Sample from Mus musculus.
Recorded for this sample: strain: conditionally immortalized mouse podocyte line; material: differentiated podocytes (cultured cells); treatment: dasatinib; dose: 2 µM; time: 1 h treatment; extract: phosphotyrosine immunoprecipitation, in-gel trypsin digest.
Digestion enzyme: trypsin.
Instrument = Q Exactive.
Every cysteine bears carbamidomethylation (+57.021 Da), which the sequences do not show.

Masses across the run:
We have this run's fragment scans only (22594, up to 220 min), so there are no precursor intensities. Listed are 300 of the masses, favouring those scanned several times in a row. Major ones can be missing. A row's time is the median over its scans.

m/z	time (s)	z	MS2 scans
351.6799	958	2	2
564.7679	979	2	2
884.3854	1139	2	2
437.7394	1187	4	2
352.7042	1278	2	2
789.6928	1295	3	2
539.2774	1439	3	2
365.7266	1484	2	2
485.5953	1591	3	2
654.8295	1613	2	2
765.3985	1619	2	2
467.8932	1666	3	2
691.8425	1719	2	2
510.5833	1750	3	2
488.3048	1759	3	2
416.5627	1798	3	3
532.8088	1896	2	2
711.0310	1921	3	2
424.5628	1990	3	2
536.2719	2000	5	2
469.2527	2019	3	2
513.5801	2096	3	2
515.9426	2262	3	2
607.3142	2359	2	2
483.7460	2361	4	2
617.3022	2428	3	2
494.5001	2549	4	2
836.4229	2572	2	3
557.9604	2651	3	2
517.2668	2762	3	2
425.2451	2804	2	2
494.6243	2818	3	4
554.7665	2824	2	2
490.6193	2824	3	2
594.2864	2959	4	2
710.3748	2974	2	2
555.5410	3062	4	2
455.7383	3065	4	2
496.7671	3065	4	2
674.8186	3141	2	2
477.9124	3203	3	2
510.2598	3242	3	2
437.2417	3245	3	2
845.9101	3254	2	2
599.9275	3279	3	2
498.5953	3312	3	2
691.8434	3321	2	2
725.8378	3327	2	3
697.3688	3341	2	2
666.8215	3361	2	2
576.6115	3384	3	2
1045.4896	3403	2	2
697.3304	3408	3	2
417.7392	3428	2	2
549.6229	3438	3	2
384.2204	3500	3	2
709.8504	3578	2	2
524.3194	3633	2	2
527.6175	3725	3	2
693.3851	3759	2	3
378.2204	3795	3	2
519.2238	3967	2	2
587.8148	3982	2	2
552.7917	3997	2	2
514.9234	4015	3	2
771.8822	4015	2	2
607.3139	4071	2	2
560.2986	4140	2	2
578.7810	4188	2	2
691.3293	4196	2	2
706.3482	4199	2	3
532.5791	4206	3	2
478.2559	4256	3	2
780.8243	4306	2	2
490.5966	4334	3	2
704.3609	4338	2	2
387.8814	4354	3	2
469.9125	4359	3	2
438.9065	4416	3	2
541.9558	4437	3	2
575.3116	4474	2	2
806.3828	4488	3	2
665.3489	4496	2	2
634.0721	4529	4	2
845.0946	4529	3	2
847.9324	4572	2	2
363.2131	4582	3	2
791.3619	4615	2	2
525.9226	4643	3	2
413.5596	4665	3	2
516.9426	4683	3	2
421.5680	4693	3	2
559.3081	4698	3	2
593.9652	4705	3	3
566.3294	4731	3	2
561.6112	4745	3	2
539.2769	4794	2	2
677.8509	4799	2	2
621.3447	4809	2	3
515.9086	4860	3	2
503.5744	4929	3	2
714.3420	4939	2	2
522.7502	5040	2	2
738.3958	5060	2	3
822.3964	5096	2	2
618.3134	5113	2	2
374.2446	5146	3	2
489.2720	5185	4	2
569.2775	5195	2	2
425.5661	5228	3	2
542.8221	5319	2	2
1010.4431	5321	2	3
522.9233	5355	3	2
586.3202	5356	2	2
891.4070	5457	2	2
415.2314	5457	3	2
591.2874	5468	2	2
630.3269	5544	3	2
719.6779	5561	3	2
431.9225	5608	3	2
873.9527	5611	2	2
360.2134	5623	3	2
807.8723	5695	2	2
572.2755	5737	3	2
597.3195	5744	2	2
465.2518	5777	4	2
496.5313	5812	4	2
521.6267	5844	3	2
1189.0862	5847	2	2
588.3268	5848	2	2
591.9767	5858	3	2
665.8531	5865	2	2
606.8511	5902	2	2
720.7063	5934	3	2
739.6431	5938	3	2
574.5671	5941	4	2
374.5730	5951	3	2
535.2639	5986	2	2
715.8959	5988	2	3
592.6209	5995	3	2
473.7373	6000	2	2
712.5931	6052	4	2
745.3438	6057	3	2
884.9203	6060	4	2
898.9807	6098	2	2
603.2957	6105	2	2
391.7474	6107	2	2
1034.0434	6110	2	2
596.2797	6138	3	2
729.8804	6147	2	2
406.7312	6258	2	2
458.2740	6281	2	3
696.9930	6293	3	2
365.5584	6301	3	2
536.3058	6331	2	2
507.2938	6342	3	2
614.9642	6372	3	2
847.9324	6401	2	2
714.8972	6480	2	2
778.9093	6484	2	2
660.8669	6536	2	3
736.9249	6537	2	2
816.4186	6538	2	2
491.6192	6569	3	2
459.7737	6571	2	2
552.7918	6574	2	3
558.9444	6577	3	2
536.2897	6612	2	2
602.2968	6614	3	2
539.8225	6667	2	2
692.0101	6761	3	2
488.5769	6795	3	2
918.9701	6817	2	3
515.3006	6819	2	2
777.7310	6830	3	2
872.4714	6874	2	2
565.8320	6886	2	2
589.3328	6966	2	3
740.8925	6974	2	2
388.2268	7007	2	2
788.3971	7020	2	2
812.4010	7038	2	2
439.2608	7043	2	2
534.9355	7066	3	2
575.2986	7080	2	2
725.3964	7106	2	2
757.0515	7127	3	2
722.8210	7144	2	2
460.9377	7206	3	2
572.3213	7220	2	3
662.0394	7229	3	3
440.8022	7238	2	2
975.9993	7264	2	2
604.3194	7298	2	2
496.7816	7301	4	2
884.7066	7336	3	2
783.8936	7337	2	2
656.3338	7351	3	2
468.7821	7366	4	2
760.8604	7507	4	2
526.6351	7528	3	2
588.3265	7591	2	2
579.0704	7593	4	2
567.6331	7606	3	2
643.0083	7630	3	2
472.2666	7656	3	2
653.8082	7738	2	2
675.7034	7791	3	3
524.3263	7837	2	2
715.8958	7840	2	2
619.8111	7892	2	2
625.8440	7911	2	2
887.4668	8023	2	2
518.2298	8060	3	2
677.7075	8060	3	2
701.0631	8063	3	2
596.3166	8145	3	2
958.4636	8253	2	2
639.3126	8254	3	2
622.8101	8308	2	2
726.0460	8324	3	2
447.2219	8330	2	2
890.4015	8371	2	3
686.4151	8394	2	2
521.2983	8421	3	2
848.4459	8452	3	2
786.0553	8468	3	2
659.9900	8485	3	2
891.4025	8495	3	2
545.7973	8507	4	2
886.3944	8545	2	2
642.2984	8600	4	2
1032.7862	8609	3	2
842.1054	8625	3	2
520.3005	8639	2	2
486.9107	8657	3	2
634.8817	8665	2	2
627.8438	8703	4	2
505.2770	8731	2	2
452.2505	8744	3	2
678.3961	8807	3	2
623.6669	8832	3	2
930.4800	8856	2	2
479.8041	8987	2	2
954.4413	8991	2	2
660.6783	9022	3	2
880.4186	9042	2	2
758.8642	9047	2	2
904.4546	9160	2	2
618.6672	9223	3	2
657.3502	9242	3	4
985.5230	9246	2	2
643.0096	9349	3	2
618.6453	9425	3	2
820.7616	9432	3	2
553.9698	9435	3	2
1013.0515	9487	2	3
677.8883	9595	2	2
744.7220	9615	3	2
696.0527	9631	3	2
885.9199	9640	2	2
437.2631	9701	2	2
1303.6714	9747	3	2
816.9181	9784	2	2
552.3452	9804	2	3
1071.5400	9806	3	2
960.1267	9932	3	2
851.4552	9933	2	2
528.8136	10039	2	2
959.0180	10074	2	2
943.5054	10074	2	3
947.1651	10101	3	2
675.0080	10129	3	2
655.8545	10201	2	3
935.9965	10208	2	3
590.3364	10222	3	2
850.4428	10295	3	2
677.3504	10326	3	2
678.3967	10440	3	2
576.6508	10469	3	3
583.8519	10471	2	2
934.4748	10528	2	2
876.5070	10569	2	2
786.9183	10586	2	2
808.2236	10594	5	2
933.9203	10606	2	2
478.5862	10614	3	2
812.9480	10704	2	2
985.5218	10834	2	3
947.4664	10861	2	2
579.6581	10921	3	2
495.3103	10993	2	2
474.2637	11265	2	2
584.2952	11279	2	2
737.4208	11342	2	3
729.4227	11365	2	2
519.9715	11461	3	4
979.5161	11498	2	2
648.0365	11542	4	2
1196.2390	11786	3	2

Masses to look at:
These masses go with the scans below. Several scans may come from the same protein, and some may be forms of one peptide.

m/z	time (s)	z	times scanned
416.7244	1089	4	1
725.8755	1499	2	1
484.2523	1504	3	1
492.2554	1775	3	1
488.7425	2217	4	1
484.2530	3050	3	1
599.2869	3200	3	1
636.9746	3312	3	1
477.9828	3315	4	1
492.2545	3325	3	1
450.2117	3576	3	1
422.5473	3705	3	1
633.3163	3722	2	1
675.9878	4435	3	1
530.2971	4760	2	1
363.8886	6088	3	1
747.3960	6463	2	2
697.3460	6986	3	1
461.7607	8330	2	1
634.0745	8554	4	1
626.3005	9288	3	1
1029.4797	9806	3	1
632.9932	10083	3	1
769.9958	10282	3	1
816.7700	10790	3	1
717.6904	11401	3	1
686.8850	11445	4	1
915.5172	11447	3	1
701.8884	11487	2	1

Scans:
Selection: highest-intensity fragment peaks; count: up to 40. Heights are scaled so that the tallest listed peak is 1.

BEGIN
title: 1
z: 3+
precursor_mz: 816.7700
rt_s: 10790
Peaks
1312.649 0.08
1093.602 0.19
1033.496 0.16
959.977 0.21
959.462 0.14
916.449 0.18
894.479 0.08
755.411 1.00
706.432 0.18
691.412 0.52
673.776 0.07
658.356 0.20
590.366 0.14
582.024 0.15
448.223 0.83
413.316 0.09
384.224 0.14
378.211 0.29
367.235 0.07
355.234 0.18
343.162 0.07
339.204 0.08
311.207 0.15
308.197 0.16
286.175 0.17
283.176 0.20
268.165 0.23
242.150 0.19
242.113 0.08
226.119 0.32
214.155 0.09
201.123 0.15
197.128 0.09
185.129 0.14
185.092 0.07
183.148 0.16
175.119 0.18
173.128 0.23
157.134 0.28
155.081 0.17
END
Peptide: QILLGPNTGLSGGM[Oxidation]PGALPPLPGKM[Oxidation], 90%
From: Mitochondrial import receptor subunit TOM22 homolog (Tomm22, Q9CPQ3)
Marked peaks: 214.155 -> a2+, 226.119 -> int. PGA, 242.150 -> b2+, 268.165 -> int. LGP, 283.176 -> int. PGK, 308.197 -> int. LPP, 339.204 -> int. PGAL, 355.234 -> b3+, 378.211 -> y7++, 384.224 -> y4-CH4SO+, 448.223 -> y4+, 590.366 -> int. PPLPGK, 658.356 -> y6+, 691.412 -> y7-CH4SO+, 755.411 -> y7+, 1093.602 -> y11+

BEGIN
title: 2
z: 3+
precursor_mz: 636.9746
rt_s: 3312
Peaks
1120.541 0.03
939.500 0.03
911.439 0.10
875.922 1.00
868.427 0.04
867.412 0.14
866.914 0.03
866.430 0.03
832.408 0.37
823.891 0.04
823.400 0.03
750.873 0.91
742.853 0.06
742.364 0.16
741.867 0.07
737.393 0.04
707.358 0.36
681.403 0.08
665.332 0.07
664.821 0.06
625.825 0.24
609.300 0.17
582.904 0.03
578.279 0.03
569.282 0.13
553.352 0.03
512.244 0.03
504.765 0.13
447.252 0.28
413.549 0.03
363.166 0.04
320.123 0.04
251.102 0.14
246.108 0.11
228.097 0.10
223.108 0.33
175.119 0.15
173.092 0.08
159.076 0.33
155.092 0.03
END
Peptide: SASYSYLEDRKPYSSR, 99%
From: Protein phosphatase 1 regulatory subunit 12A (Ppp1r12a, Q9DBR7)
Marked peaks: 159.076 -> b2+, 175.119 -> y1+, 223.108 -> int. SY-CO, 228.097 -> b3-H2O+, 246.108 -> b3+, 251.102 -> int. SY, 447.252 -> y7++, 504.765 -> y8++, 512.244 -> y4+, 569.282 -> y9++, 609.300 -> y5+, 625.825 -> y10++, 707.358 -> y11++, 737.393 -> y6+, 741.867 -> y12-H2O++, 742.364 -> y12-NH3++, 750.873 -> y12++, 823.400 -> y13-H2O++, 823.891 -> y13-NH3++, 832.408 -> y13++, 866.914 -> y14-H2O++, 867.412 -> y14-NH3++, 875.922 -> y14++, 911.439 -> y15++, 1120.541 -> y9-NH3+

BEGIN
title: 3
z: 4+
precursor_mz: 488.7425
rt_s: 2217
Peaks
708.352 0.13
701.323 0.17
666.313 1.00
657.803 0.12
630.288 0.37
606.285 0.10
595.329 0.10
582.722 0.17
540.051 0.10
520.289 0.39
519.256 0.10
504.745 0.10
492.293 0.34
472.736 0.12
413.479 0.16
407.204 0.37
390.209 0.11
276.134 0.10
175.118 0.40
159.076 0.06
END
Peptide: RSYLTPVRDEESESQR, 90%
From: Protein phosphatase 1 regulatory subunit 12A (Ppp1r12a, Q9DBR7)
Marked peaks: 175.118 -> y1+, 390.209 -> y3+, 407.204 -> b3+, 492.293 -> a4+, 519.256 -> y4+, 520.289 -> b4+, 606.285 -> y5+, 657.803 -> y11-NH3++, 666.313 -> y11++, 708.352 -> b12-H2O++

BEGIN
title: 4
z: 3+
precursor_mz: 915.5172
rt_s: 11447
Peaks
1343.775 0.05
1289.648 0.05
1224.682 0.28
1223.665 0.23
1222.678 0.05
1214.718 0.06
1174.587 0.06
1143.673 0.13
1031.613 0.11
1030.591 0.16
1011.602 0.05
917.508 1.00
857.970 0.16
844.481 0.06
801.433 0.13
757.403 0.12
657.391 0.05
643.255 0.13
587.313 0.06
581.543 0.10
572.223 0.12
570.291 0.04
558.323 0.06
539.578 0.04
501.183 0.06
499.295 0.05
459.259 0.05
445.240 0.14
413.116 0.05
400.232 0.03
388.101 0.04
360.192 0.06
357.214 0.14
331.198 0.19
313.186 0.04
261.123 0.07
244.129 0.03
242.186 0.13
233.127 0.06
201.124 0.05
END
Peptide: LKDIASEFKEQLQALIPYVLNPSK, 90%
From: Atlastin-3 (Atl3, Q91YH5)
Marked peaks: 233.127 -> int. PY-CO, 242.186 -> b2+, 244.129 -> int. KD, 261.123 -> int. PY, 313.186 -> y3-H2O+, 331.198 -> y3+, 357.214 -> b3+, 360.192 -> int. PYV, 445.240 -> y4+, 459.259 -> y8++, 558.323 -> y5+, 657.391 -> y6+, 757.403 -> b7+, 801.433 -> b14++, 857.970 -> b15++, 917.508 -> y8+, 1030.591 -> y9+, 1143.673 -> y10+, 1214.718 -> y11+

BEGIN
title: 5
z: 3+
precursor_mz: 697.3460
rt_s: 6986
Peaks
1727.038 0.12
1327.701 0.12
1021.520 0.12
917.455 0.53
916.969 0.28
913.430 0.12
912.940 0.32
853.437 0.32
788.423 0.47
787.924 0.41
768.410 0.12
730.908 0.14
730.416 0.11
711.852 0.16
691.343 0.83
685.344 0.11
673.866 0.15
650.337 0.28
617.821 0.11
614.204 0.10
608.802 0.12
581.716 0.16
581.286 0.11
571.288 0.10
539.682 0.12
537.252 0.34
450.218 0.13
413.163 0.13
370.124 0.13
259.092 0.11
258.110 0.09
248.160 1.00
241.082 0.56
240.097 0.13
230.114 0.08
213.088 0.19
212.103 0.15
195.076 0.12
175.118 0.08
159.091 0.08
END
Peptide: QEEEDLLRVEAQLSSDTK, 90%
From: Inhibitor of nuclear factor kappa-B kinase-interacting protein (Ikbip, Q9DBZ1)
Marked peaks: 230.114 -> a2+, 240.097 -> b2-H2O+, 241.082 -> b2-NH3+, 248.160 -> y2+, 258.110 -> b2+, 259.092 -> int. EE, 370.124 -> b3-NH3+, 450.218 -> y4+, 537.252 -> y5+, 614.204 -> b5-NH3+, 650.337 -> y6+, 673.866 -> y12++, 691.343 -> parent-H2O+++, 711.852 -> b12-H2O++, 730.416 -> y13++, 787.924 -> y14++, 788.423 -> y14++ isotope, 912.940 -> b16-H2O++, 913.430 -> b16-NH3++, 916.969 -> y16++

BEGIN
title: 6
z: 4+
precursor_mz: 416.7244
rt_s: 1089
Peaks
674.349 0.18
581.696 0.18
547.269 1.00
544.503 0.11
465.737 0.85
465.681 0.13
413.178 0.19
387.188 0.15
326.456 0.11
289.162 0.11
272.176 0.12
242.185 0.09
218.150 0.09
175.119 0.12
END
Peptide: LKETVYNLREENR, 90%
From: Golgi integral membrane protein 4 (Golim4, Q8BXA1)
Marked peaks: 175.119 -> y1+, 242.185 -> b2+, 289.162 -> y2+, 465.737 -> y7++, 547.269 -> y8++

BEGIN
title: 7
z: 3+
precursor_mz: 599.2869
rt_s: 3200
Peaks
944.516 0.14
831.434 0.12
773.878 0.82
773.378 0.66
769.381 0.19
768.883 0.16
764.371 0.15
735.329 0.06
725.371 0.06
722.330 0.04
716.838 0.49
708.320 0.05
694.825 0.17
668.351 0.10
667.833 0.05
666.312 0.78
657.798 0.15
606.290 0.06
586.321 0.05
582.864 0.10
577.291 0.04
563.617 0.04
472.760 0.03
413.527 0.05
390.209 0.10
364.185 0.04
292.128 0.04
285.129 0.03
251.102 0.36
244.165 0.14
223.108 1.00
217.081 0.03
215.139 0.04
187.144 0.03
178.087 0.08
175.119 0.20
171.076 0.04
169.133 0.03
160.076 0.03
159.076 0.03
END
Against scan 3, the neutral mass is about 156.10 Da lighter. Recurring here: scan 3's y1+, y3+, y5+ and y11++. Shifted by that mass: scan 3's b3+ to 251.102 (b2+ here), b4+ to 364.185 (b3+ here).
Peptide: SYLTPVRDEESESQR, 99%
From: Protein phosphatase 1 regulatory subunit 12A (Ppp1r12a, Q9DBR7)
Marked peaks: 175.119 -> y1+, 187.144 -> int. LT-CO, 215.139 -> int. LT, 217.081 -> int. ES, 223.108 -> a2+, 251.102 -> b2+, 364.185 -> b3+, 390.209 -> y3+, 606.290 -> y5+, 657.798 -> y11-NH3++, 666.312 -> y11++, 694.825 -> b12-H2O++, 708.320 -> y12-NH3++, 716.838 -> y12++, 735.329 -> y6+, 764.371 -> y13-H2O++, 773.378 -> y13++, 773.878 -> y13++ isotope

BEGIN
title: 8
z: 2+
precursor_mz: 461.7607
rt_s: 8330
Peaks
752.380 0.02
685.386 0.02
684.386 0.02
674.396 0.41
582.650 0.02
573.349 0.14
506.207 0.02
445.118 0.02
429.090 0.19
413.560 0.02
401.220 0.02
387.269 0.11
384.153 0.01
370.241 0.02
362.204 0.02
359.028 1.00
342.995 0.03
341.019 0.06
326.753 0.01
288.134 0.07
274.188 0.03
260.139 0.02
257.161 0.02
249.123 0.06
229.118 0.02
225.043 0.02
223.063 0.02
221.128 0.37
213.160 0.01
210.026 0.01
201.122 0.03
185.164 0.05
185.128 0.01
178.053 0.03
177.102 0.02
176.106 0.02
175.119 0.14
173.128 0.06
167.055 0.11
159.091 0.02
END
Peptide: TFTWLVR, 99%
From: Unconventional myosin-Ic (Myo1c, Q9WTI7)
Marked peaks: 159.091 -> immonium W, 175.119 -> y1+, 221.128 -> a2+, 249.123 -> b2+, 257.161 -> y2-NH3+, 274.188 -> y2+, 370.241 -> y3-NH3+, 387.269 -> y3+, 401.220 -> int. TWL, 573.349 -> y4+, 674.396 -> y5+

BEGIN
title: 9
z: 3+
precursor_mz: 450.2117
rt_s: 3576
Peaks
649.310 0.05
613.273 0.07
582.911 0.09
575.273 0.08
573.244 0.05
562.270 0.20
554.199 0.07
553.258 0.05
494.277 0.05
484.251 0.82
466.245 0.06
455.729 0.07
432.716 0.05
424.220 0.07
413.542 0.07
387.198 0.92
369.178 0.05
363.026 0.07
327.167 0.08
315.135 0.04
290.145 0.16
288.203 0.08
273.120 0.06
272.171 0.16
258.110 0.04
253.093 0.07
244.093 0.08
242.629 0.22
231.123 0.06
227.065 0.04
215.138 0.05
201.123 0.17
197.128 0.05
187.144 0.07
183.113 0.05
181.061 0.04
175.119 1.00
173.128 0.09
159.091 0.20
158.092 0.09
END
Peptide: INLM[Oxidation]DFDPDPR, 90%
From: Sodium/iodide cotransporter (Slc5a5, Q99PN0)
Marked peaks: 158.092 -> y1-NH3+, 175.119 -> y1+, 242.629 -> y4++, 272.171 -> y2+, 387.198 -> y3+, 466.245 -> y4-H2O+, 484.251 -> y4+

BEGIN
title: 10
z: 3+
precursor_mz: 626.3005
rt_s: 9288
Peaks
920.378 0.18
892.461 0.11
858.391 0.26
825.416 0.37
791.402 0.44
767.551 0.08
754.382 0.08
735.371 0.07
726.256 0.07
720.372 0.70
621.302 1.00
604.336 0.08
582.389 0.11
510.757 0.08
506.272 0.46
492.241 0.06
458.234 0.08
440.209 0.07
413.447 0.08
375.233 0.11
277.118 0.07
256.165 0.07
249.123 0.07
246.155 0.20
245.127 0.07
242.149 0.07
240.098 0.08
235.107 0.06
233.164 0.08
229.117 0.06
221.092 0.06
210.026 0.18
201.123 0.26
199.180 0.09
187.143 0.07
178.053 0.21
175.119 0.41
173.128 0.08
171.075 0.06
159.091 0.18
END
Peptide: YGIKEYACTAVDMISR, 99%
From: Glycerol-3-phosphate dehydrogenase, mitochondrial (Gpd2, Q64521)
Marked peaks: 173.128 -> int. IS-CO, 175.119 -> y1+, 201.123 -> int. IS, 221.092 -> b2+, 235.107 -> int. YA, 245.127 -> y2-NH3+, 375.233 -> y3+, 506.272 -> y4+, 621.302 -> y5+, 720.372 -> y6+, 754.382 -> b6+, 791.402 -> y7+, 825.416 -> b7+, 892.461 -> y8+

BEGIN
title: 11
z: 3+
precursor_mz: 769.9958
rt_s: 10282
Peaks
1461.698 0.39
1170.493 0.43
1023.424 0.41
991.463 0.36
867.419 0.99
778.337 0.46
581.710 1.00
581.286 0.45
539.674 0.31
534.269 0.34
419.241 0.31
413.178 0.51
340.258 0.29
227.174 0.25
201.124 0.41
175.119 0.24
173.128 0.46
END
Peptide: KMEELTMQM[Oxidation]FNMEDDMLR, 80%; else KMEELTM[Oxidation]QMFNMEDDMLR, 5%
From: Inhibitor of nuclear factor kappa-B kinase-interacting protein (Ikbip, Q9DBZ1)
Marked peaks under the best match: 175.119 -> y1+, 419.241 -> y3+, 534.269 -> y4+, 778.337 -> y6+, 991.463 -> b8+, 1023.424 -> y8+, 1170.493 -> y9+

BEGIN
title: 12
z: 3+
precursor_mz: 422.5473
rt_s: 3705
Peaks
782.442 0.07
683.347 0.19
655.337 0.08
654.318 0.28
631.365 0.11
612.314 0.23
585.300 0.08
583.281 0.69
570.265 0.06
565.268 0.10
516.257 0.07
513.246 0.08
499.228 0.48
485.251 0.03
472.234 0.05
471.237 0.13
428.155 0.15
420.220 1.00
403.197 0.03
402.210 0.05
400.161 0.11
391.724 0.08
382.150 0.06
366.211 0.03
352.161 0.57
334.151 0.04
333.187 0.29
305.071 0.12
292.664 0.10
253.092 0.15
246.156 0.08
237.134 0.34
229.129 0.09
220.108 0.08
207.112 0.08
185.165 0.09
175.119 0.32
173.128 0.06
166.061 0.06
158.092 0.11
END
Peptide: VHDFIAYSSAR, 99%
From: Inhibitor of nuclear factor kappa-B kinase-interacting protein (Ikbip, Q9DBZ1)
Marked peaks: 158.092 -> y1-NH3+, 175.119 -> y1+, 229.129 -> y2-NH3+, 237.134 -> b2+, 246.156 -> y2+, 253.092 -> int. HD, 333.187 -> y3+, 334.151 -> b3-H2O+, 352.161 -> b3+, 400.161 -> int. HDF, 402.210 -> y4-H2O+, 403.197 -> y4-NH3+, 420.220 -> y4+, 471.237 -> a4+, 499.228 -> b4+, 513.246 -> int. HDFI, 565.268 -> y5-H2O+, 583.281 -> y5+, 612.314 -> b5+, 654.318 -> y6+, 683.347 -> b6+

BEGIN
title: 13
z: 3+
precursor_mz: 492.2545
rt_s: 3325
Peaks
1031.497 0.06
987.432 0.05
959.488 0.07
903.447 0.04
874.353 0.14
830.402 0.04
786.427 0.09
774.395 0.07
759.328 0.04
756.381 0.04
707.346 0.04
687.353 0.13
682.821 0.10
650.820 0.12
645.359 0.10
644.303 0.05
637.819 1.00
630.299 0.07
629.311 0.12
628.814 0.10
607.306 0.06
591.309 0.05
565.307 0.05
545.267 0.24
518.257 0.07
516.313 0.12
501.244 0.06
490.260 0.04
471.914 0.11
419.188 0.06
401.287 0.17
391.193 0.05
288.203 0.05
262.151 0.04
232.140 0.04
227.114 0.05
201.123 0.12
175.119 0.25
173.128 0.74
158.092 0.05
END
Peptide: TVSRQEEEDLLR, 99%
From: Inhibitor of nuclear factor kappa-B kinase-interacting protein (Ikbip, Q9DBZ1)
Marked peaks: 158.092 -> y1-NH3+, 173.128 -> a2+, 175.119 -> y1+, 201.123 -> b2+, 288.203 -> y2+, 401.287 -> y3+, 501.244 -> int. SRQE, 516.313 -> y4+, 628.814 -> y10-H2O++, 629.311 -> y10-NH3++, 637.819 -> y10++, 645.359 -> y5+, 650.820 -> b11++, 687.353 -> y11++, 756.381 -> y6-H2O+, 774.395 -> y6+, 830.402 -> b7+, 903.447 -> y7+, 1031.497 -> y8+

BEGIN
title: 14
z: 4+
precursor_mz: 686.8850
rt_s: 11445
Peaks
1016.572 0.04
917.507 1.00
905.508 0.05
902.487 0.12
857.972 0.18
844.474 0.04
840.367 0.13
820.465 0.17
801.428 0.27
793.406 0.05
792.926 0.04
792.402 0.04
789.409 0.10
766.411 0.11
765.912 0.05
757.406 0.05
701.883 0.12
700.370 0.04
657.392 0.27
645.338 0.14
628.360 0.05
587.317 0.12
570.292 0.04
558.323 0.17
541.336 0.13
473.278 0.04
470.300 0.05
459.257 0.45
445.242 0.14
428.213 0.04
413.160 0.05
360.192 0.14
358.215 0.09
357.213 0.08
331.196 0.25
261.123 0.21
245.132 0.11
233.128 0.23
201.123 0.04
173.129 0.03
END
Same neutral mass as scan 4, at another charge and at about the same time. The peaks in common include scan 4's b14++, b15++, y3+, y4+, y5+, y6+, y8+ and y8++.
Peptide: LKDIASEFKEQLQALIPYVLNPSK, 99%
From: Atlastin-3 (Atl3, Q91YH5)
Marked peaks: 233.128 -> int. PY-CO, 261.123 -> int. PY, 331.196 -> y3+, 357.213 -> b3+, 360.192 -> int. PYV, 428.213 -> y4-NH3+, 445.242 -> y4+, 459.257 -> y8++, 470.300 -> b4+, 473.278 -> int. IPYV, 541.336 -> b5+, 558.323 -> y5+, 587.317 -> int. PYVLN, 628.360 -> b6+, 645.338 -> b11++, 657.392 -> y6+, 701.883 -> b12++, 757.406 -> b7+, 765.912 -> b13++, 792.926 -> b14-NH3++, 801.428 -> b14++, 820.465 -> y7+, 857.972 -> b15++, 905.508 -> b16-H2O++, 917.507 -> y8+

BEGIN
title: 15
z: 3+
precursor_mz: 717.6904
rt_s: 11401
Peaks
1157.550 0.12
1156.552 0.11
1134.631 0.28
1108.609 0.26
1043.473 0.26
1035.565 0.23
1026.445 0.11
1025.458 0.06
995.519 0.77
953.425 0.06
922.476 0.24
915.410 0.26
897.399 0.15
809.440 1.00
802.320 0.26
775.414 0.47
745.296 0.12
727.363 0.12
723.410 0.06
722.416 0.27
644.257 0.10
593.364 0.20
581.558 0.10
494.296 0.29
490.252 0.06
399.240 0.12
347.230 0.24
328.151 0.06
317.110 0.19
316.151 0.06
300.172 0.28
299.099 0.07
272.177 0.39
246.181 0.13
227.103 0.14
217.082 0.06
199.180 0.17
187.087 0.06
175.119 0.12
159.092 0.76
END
Peptide: GGSDPETTGIQIWSEVFTVK, 99%
From: Atlastin-3 (Atl3, Q91YH5)
Marked peaks: 159.092 -> immonium W, 217.082 -> int. SE, 227.103 -> int. PE, 246.181 -> y2+, 272.177 -> int. IW-CO, 299.099 -> b4-H2O+, 300.172 -> int. IW, 316.151 -> int. SEV, 317.110 -> b4+, 328.151 -> int. PET, 347.230 -> y3+, 494.296 -> y4+, 593.364 -> y5+, 644.257 -> b7+, 722.416 -> y6+, 745.296 -> b8+, 802.320 -> b9+, 809.440 -> y7+, 897.399 -> b10-H2O+, 915.410 -> b10+, 995.519 -> y8+, 1025.458 -> b11-H2O+, 1026.445 -> b11-NH3+, 1043.473 -> b11+, 1108.609 -> y9+, 1156.552 -> b12+, 1157.550 -> b12+ isotope

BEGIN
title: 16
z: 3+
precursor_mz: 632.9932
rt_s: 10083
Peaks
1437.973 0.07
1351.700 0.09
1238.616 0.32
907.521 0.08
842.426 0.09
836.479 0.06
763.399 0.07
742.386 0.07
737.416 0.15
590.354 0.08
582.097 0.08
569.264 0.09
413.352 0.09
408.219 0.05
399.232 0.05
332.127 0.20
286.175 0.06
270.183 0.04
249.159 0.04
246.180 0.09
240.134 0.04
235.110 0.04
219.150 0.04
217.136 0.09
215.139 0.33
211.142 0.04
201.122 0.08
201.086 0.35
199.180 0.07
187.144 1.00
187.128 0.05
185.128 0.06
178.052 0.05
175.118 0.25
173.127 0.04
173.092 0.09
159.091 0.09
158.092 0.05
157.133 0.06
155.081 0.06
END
Peptide: TLAEMIDDTAVFKSEVK, 99%
From: Inhibitor of nuclear factor kappa-B kinase-interacting protein (Ikbip, Q9DBZ1)
Marked peaks: 155.081 -> int. TA-H2O, 157.133 -> int. LA-CO, 173.092 -> int. TA, 185.128 -> int. LA, 187.144 -> a2+, 201.086 -> int. AE, 215.139 -> b2+, 246.180 -> y2+, 286.175 -> b3+, 332.127 -> int. AEM, 590.354 -> y5+, 737.416 -> y6+, 836.479 -> y7+, 907.521 -> y8+, 1238.616 -> y11+, 1351.700 -> y12+

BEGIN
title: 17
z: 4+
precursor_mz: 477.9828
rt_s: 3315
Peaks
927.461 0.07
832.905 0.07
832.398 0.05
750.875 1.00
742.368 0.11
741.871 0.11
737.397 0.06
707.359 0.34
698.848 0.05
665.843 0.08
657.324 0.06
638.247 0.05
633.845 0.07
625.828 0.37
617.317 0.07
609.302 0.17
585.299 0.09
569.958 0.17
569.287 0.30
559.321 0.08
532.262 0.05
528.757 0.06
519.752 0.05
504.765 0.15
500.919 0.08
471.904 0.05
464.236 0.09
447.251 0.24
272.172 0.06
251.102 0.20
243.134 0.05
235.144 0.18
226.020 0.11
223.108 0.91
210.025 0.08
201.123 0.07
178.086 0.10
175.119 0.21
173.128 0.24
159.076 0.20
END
The same neutral mass as scan 2, in a different charge state and at about the same time. The peaks in common include scan 2's y6+, y7++, y8++, y9++, y10++, y11++, y12++ and y13++.
Peptide: SASYSYLEDRKPYSSR, 99%
From: Protein phosphatase 1 regulatory subunit 12A (Ppp1r12a, Q9DBR7)
Marked peaks: 159.076 -> b2+, 175.119 -> y1+, 223.108 -> int. SY-CO, 243.134 -> int. LE, 251.102 -> int. SY, 447.251 -> y7++, 471.904 -> y11+++, 500.919 -> y12+++, 504.765 -> y8++, 569.287 -> y9++, 609.302 -> y5+, 617.317 -> y10-NH3++, 625.828 -> y10++, 698.848 -> y11-NH3++, 707.359 -> y11++, 737.397 -> y6+, 741.871 -> y12-H2O++, 742.368 -> y12-NH3++, 750.875 -> y12++, 832.398 -> y13++, 832.905 -> y13++ isotope

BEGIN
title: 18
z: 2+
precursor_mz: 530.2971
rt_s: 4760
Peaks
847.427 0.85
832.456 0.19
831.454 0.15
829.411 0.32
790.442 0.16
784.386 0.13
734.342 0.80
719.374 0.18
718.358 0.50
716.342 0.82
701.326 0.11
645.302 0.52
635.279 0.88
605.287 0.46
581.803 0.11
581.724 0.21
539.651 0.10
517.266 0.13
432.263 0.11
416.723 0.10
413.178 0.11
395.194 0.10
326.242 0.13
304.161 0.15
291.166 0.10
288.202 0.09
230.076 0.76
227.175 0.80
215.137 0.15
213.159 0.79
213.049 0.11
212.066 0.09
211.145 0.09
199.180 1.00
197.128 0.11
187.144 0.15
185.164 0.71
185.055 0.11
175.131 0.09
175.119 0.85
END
Peptide: VLLVAMEER, 99%
From: Aldehyde dehydrogenase family 3 member B1 (Aldh3b1, Q80VQ0)
Marked peaks: 175.119 -> y1+, 185.164 -> a2+, 199.180 -> int. LL-CO, 213.159 -> b2+, 227.175 -> int. LL, 304.161 -> y2+, 326.242 -> b3+, 635.279 -> y5+, 716.342 -> y6-H2O+, 734.342 -> y6+, 829.411 -> y7-H2O+, 847.427 -> y7+

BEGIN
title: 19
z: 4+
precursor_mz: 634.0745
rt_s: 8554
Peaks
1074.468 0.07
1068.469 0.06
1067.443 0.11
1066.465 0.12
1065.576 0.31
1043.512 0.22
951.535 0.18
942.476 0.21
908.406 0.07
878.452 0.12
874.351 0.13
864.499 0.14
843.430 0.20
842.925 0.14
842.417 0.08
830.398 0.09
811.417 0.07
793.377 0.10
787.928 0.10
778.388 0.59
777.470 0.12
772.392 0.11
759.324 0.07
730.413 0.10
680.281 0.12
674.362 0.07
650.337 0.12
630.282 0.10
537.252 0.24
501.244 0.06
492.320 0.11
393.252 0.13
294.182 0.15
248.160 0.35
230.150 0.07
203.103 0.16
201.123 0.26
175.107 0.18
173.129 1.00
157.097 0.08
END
Compared with scan 5, the neutral mass is about 443.25 Da heavier. The peaks in common include scan 5's y2+, y5+, y6+, y13++ and y14++.
Peptide: TVSRQEEEDLLRVEAQLSSDTK, 90%
From: Inhibitor of nuclear factor kappa-B kinase-interacting protein (Ikbip, Q9DBZ1)
Marked peaks: 173.129 -> a2+, 201.123 -> b2+, 230.150 -> y2-H2O+, 248.160 -> y2+, 501.244 -> int. SRQE, 537.252 -> y5+, 650.337 -> y6+, 730.413 -> y13++, 778.388 -> y7+, 787.928 -> y14++, 811.417 -> y21+++, 830.398 -> b7+, 842.925 -> b14++, 843.430 -> y15-H2O++, 878.452 -> b15++, 942.476 -> b16++, 1074.468 -> b9+
Probably mixed in: TTNSSWVVVFK, 2+, precursor 634.34. Ions: 203.103 -> b2+, 294.182 -> y2+, 393.252 -> y3+, 492.320 -> y4+, 777.470 -> y6+, 864.499 -> y7+, 951.535 -> y8+, 1065.576 -> y9+

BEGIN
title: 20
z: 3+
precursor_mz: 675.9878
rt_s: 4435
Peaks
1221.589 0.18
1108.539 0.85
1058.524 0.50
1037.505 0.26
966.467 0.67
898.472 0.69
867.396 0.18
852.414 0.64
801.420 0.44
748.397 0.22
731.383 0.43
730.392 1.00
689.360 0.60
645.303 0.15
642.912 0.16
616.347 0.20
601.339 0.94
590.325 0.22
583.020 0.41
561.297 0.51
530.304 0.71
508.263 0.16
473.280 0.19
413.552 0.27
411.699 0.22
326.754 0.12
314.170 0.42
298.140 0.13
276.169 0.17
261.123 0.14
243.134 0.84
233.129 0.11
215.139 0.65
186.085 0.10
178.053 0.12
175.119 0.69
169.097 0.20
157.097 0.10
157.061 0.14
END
Peptide: SSSPYFKDSEPAEAGGIQR, 90%
From: Sorting nexin-9 (Snx9, Q91VH2)
Marked peaks: 157.061 -> b2-H2O+, 175.119 -> y1+, 298.140 -> int. EPA, 473.280 -> y4+, 530.304 -> y5+, 601.339 -> y6+, 730.392 -> y7+, 801.420 -> y8+, 898.472 -> y9+

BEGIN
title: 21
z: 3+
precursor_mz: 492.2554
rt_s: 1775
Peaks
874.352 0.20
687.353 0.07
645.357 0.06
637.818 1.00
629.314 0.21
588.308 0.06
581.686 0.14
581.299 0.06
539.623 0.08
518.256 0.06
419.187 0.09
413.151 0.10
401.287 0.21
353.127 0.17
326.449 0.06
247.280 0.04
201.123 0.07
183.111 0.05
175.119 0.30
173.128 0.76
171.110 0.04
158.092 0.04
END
Same precursor as scan 13, but 26 min earlier. The peaks in common include scan 13's b2+, y1+, y3+, y5+, y10++ and y11++.
Peptide: TVSRQEEEDLLR, 90%
From: Inhibitor of nuclear factor kappa-B kinase-interacting protein (Ikbip, Q9DBZ1)
Marked peaks: 158.092 -> y1-NH3+, 173.128 -> a2+, 175.119 -> y1+, 183.111 -> b2-H2O+, 201.123 -> b2+, 401.287 -> y3+, 637.818 -> y10++, 645.357 -> y5+, 687.353 -> y11++

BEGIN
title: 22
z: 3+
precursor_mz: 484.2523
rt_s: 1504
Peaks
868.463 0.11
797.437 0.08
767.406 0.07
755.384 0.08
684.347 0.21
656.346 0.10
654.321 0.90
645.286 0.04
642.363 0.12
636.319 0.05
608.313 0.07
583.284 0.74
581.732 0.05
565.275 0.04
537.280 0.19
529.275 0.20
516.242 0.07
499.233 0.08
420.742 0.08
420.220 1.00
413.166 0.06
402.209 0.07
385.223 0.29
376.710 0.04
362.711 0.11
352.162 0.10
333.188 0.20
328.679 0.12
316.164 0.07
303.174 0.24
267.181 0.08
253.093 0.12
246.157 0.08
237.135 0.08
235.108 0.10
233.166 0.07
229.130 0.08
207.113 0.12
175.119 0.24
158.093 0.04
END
Relative to scan 12, the neutral mass is about 185.12 Da heavier. Recurring here: scan 12's y1+, y2+, y3+, y4+, y5+ and y6+. Moved by the same mass: that scan's b3+ to 537.280 (b5+ here), b4+ to 684.347 (b6+ here), b5+ to 797.437 (b7+ here), b6+ to 868.463 (b8+ here).
Peptide: GKVHDFIAYSSAR, 99%
From: Inhibitor of nuclear factor kappa-B kinase-interacting protein (Ikbip, Q9DBZ1)
Marked peaks: 158.093 -> y1-NH3+, 175.119 -> y1+, 207.113 -> int. AY-CO, 229.130 -> y2-NH3+, 235.108 -> int. AY, 237.135 -> int. VH, 246.157 -> y2+, 253.093 -> int. HD, 267.181 -> b3-H2O+, 316.164 -> y3-NH3+, 333.188 -> y3+, 352.162 -> int. VHD, 402.209 -> y4-H2O+, 420.220 -> y4+, 499.233 -> int. VHDF, 537.280 -> b5+, 565.275 -> y5-H2O+, 583.284 -> y5+, 654.321 -> y6+, 684.347 -> b6+, 767.406 -> y7+, 797.437 -> b7+, 868.463 -> b8+

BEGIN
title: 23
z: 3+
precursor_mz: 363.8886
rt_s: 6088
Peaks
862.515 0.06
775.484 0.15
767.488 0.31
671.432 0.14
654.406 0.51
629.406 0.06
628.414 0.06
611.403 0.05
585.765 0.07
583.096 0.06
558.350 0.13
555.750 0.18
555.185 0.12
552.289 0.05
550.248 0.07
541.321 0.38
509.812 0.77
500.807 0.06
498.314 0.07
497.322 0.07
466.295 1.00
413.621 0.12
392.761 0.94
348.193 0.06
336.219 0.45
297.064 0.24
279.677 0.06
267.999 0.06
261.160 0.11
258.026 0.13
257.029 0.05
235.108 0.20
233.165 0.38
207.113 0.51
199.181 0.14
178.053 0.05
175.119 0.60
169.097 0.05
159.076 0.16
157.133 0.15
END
Peptide: ASFLLNLRR, 99%
From: Unconventional myosin-Ic (Myo1c, Q9WTI7)
Marked peaks: 159.076 -> b2+, 175.119 -> y1+, 207.113 -> int. SF-CO, 233.165 -> int. FL-CO, 235.108 -> int. SF, 261.160 -> int. FL, 279.677 -> y4++, 336.219 -> y5++, 348.193 -> int. SFL, 392.761 -> y6++, 466.295 -> y7++, 497.322 -> int. LNLR, 500.807 -> y8-H2O++, 509.812 -> y8++, 541.321 -> y4-NH3+, 558.350 -> y4+, 654.406 -> y5-NH3+, 671.432 -> y5+, 767.488 -> y6-NH3+

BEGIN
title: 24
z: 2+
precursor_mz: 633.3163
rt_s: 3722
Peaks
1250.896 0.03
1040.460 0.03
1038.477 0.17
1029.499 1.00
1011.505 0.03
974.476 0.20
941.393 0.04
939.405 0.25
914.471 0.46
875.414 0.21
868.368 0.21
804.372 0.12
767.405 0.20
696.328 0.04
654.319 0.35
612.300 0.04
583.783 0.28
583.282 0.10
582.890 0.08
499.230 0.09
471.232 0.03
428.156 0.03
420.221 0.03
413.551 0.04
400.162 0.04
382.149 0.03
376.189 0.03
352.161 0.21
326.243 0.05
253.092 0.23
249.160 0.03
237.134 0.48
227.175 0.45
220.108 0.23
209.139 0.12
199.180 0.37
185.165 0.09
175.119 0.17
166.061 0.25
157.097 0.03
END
The same neutral mass as scan 12, at another charge and at about the same time. Shared peaks include scan 12's b2+, b3+, b4+, y1+, y4+, y5+ and y6+.
Peptide: VHDFIAYSSAR, 99%
From: Inhibitor of nuclear factor kappa-B kinase-interacting protein (Ikbip, Q9DBZ1)
Marked peaks: 175.119 -> y1+, 209.139 -> a2+, 237.134 -> b2+, 253.092 -> int. HD, 352.161 -> b3+, 376.189 -> int. DFI, 400.162 -> int. HDF, 420.221 -> y4+, 471.232 -> a4+, 499.230 -> b4+, 583.282 -> y5+, 583.783 -> y10++, 654.319 -> y6+, 767.405 -> y7+, 914.471 -> y8+, 1029.499 -> y9+

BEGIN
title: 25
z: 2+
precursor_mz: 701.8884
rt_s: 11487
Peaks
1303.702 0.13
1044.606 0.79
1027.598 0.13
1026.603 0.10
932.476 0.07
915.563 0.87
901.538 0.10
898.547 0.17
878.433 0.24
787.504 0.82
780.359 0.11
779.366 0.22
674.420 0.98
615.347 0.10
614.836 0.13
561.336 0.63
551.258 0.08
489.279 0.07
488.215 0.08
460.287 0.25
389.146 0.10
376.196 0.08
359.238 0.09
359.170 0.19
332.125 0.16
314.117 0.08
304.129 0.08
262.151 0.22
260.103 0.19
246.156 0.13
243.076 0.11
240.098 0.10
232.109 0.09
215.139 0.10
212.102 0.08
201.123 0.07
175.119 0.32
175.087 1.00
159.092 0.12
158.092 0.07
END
Peptide: FEQPNIVISLSR, 85%
From: Lymphocyte antigen (Q31140)
Marked peaks: 158.092 -> y1-NH3+, 175.119 -> y1+, 262.151 -> y2+, 674.420 -> y6+, 787.504 -> y7+, 901.538 -> y8+

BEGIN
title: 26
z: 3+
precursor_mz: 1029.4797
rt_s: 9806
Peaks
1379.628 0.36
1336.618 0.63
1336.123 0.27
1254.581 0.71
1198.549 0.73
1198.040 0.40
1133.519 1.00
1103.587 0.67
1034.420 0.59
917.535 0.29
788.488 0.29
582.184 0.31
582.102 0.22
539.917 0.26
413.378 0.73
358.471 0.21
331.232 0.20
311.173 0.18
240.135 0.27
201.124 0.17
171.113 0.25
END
Peptide: GLSASYLEPDRYDEEEEGEESVSLAAIK, 90%
From: RNA polymerase-associated protein LEO1 (Leo1, Q5XJE5)
Marked peaks: 171.113 -> b2+, 201.124 -> int. LS, 240.135 -> b3-H2O+, 311.173 -> b4-H2O+, 331.232 -> y3+, 788.488 -> y8+, 917.535 -> y9+, 1103.587 -> y11+, 1133.519 -> y20++, 1198.040 -> y21++, 1198.549 -> y21++ isotope, 1254.581 -> y22++, 1336.123 -> y23++, 1336.618 -> y23++ isotope, 1379.628 -> y24++

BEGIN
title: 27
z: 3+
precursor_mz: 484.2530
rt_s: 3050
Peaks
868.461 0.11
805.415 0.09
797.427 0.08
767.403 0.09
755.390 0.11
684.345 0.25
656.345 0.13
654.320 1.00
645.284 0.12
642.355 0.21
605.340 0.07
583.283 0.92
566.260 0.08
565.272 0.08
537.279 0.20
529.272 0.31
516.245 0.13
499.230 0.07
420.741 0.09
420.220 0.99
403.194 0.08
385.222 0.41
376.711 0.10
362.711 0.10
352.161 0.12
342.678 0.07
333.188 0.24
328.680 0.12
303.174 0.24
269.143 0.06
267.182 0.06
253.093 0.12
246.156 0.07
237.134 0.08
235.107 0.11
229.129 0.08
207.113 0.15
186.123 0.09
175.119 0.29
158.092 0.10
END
The same precursor as scan 22, but 26 min later. The peaks in common include scan 22's b8+, y1+, y2+, y3+, y4+, y5+, y6+ and y7+.
Peptide: GKVHDFIAYSSAR, 99%
From: Inhibitor of nuclear factor kappa-B kinase-interacting protein (Ikbip, Q9DBZ1)
Marked peaks: 158.092 -> y1-NH3+, 175.119 -> y1+, 186.123 -> b2+, 207.113 -> int. AY-CO, 229.129 -> y2-NH3+, 235.107 -> int. AY, 237.134 -> int. VH, 246.156 -> y2+, 253.093 -> int. HD, 267.182 -> b3-H2O+, 269.143 -> b5++, 333.188 -> y3+, 342.678 -> b6++, 352.161 -> int. VHD, 403.194 -> y4-NH3+, 420.220 -> y4+, 499.230 -> int. VHDF, 537.279 -> b5+, 565.272 -> y5-H2O+, 566.260 -> y5-NH3+, 583.283 -> y5+, 654.320 -> y6+, 684.345 -> b6+, 767.403 -> y7+, 797.427 -> b7+, 868.461 -> b8+

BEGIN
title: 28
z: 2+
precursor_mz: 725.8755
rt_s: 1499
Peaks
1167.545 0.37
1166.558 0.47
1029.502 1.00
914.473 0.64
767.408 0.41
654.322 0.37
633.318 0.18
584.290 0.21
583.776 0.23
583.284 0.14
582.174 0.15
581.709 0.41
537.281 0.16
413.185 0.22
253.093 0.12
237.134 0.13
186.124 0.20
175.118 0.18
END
The same neutral mass as scan 27, at another charge, but 26 min earlier. The peaks in common include scan 27's b2+, b5+, y1+, y5+, y6+ and y7+.
Peptide: GKVHDFIAYSSAR, 99%
From: Inhibitor of nuclear factor kappa-B kinase-interacting protein (Ikbip, Q9DBZ1)
Marked peaks: 175.118 -> y1+, 186.124 -> b2+, 237.134 -> int. VH, 253.093 -> int. HD, 537.281 -> b5+, 583.284 -> y5+, 633.318 -> y11++, 654.322 -> y6+, 767.408 -> y7+, 914.473 -> y8+, 1029.502 -> y9+, 1166.558 -> y10+

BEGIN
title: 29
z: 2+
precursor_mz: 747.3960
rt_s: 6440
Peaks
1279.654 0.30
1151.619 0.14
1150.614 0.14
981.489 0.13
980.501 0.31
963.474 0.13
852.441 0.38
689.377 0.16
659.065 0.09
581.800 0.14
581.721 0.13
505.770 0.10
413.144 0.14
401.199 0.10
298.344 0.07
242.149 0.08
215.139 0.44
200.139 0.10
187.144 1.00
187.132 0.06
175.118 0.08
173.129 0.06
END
Peptide: TLEGIQYDNSLLK, 99%
From: Inhibitor of nuclear factor kappa-B kinase-interacting protein (Ikbip, Q9DBZ1)
Marked peaks: 187.144 -> a2+, 215.139 -> b2+, 242.149 -> int. IQ, 401.199 -> b4+, 689.377 -> y6+, 852.441 -> y7+, 963.474 -> y8-NH3+, 980.501 -> y8+, 1150.614 -> y10+, 1151.619 -> y10+ isotope, 1279.654 -> y11+

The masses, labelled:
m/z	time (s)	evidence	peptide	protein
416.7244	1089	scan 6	LKETVYNLREENR	Golim4
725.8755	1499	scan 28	GKVHDFIAYSSAR	Ikbip
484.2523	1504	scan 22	GKVHDFIAYSSAR	Ikbip
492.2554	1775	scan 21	TVSRQEEEDLLR	Ikbip
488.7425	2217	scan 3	RSYLTPVRDEESESQR	Ppp1r12a
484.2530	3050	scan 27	GKVHDFIAYSSAR	Ikbip
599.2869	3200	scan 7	SYLTPVRDEESESQR	Ppp1r12a
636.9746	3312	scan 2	SASYSYLEDRKPYSSR	Ppp1r12a
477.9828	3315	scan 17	SASYSYLEDRKPYSSR	Ppp1r12a
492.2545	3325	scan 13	TVSRQEEEDLLR	Ikbip
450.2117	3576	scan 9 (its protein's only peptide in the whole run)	INLM[Oxidation]DFDPDPR	Slc5a5 (rests on one peptide)
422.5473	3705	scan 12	VHDFIAYSSAR	Ikbip
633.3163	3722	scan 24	VHDFIAYSSAR	Ikbip
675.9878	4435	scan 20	SSSPYFKDSEPAEAGGIQR	Snx9
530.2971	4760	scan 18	VLLVAMEER	Aldh3b1
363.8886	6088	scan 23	ASFLLNLRR	Myo1c
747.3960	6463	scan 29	TLEGIQYDNSLLK	Ikbip
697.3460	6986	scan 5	QEEEDLLRVEAQLSSDTK	Ikbip
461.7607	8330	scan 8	TFTWLVR	Myo1c
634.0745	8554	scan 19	TVSRQEEEDLLRVEAQLSSDTK	Ikbip
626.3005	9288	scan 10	YGIKEYACTAVDMISR	Gpd2
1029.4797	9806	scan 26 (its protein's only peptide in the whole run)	GLSASYLEPDRYDEEEEGEESVSLAAIK	Leo1 (rests on one peptide)
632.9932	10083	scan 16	TLAEMIDDTAVFKSEVK	Ikbip
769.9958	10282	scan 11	KMEELTMQM[Oxidation]FNMEDDMLR (site uncertain)	Ikbip
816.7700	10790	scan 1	QILLGPNTGLSGGM[Oxidation]PGALPPLPGKM[Oxidation]	Tomm22
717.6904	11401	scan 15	GGSDPETTGIQIWSEVFTVK	Atl3
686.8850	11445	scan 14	LKDIASEFKEQLQALIPYVLNPSK	Atl3
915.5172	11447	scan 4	LKDIASEFKEQLQALIPYVLNPSK	Atl3
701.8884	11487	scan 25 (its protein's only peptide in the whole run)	FEQPNIVISLSR	Lymphocyte antigen (Q31140) (rests on one peptide)

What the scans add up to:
- Scans 2, 3, 7 and 17: 3 peptides of Protein phosphatase 1 regulatory subunit 12A (Ppp1r12a, Q9DBR7). These scans cover residues 665-680 and 907-922 of its 1029 residues.
- Scans 4, 14 and 15: 2 peptides of Atlastin-3 (Atl3, Q91YH5). These scans cover residues 110-129 and 282-305 of its 541 residues.
- Scans 5, 11, 12, 13, 16, 19, 21, 22, 24, 27, 28 and 29: 8 peptides of Inhibitor of nuclear factor kappa-B kinase-interacting protein (Ikbip, Q9DBZ1). These scans cover residues 159-175, 212-233, 293-310, 321-333 and 343-355 of its 373 residues.
- Scans 8 and 23: 2 peptides of Unconventional myosin-Ic (Myo1c, Q9WTI7). These scans cover residues 389-395 and 814-822 of its 1063 residues.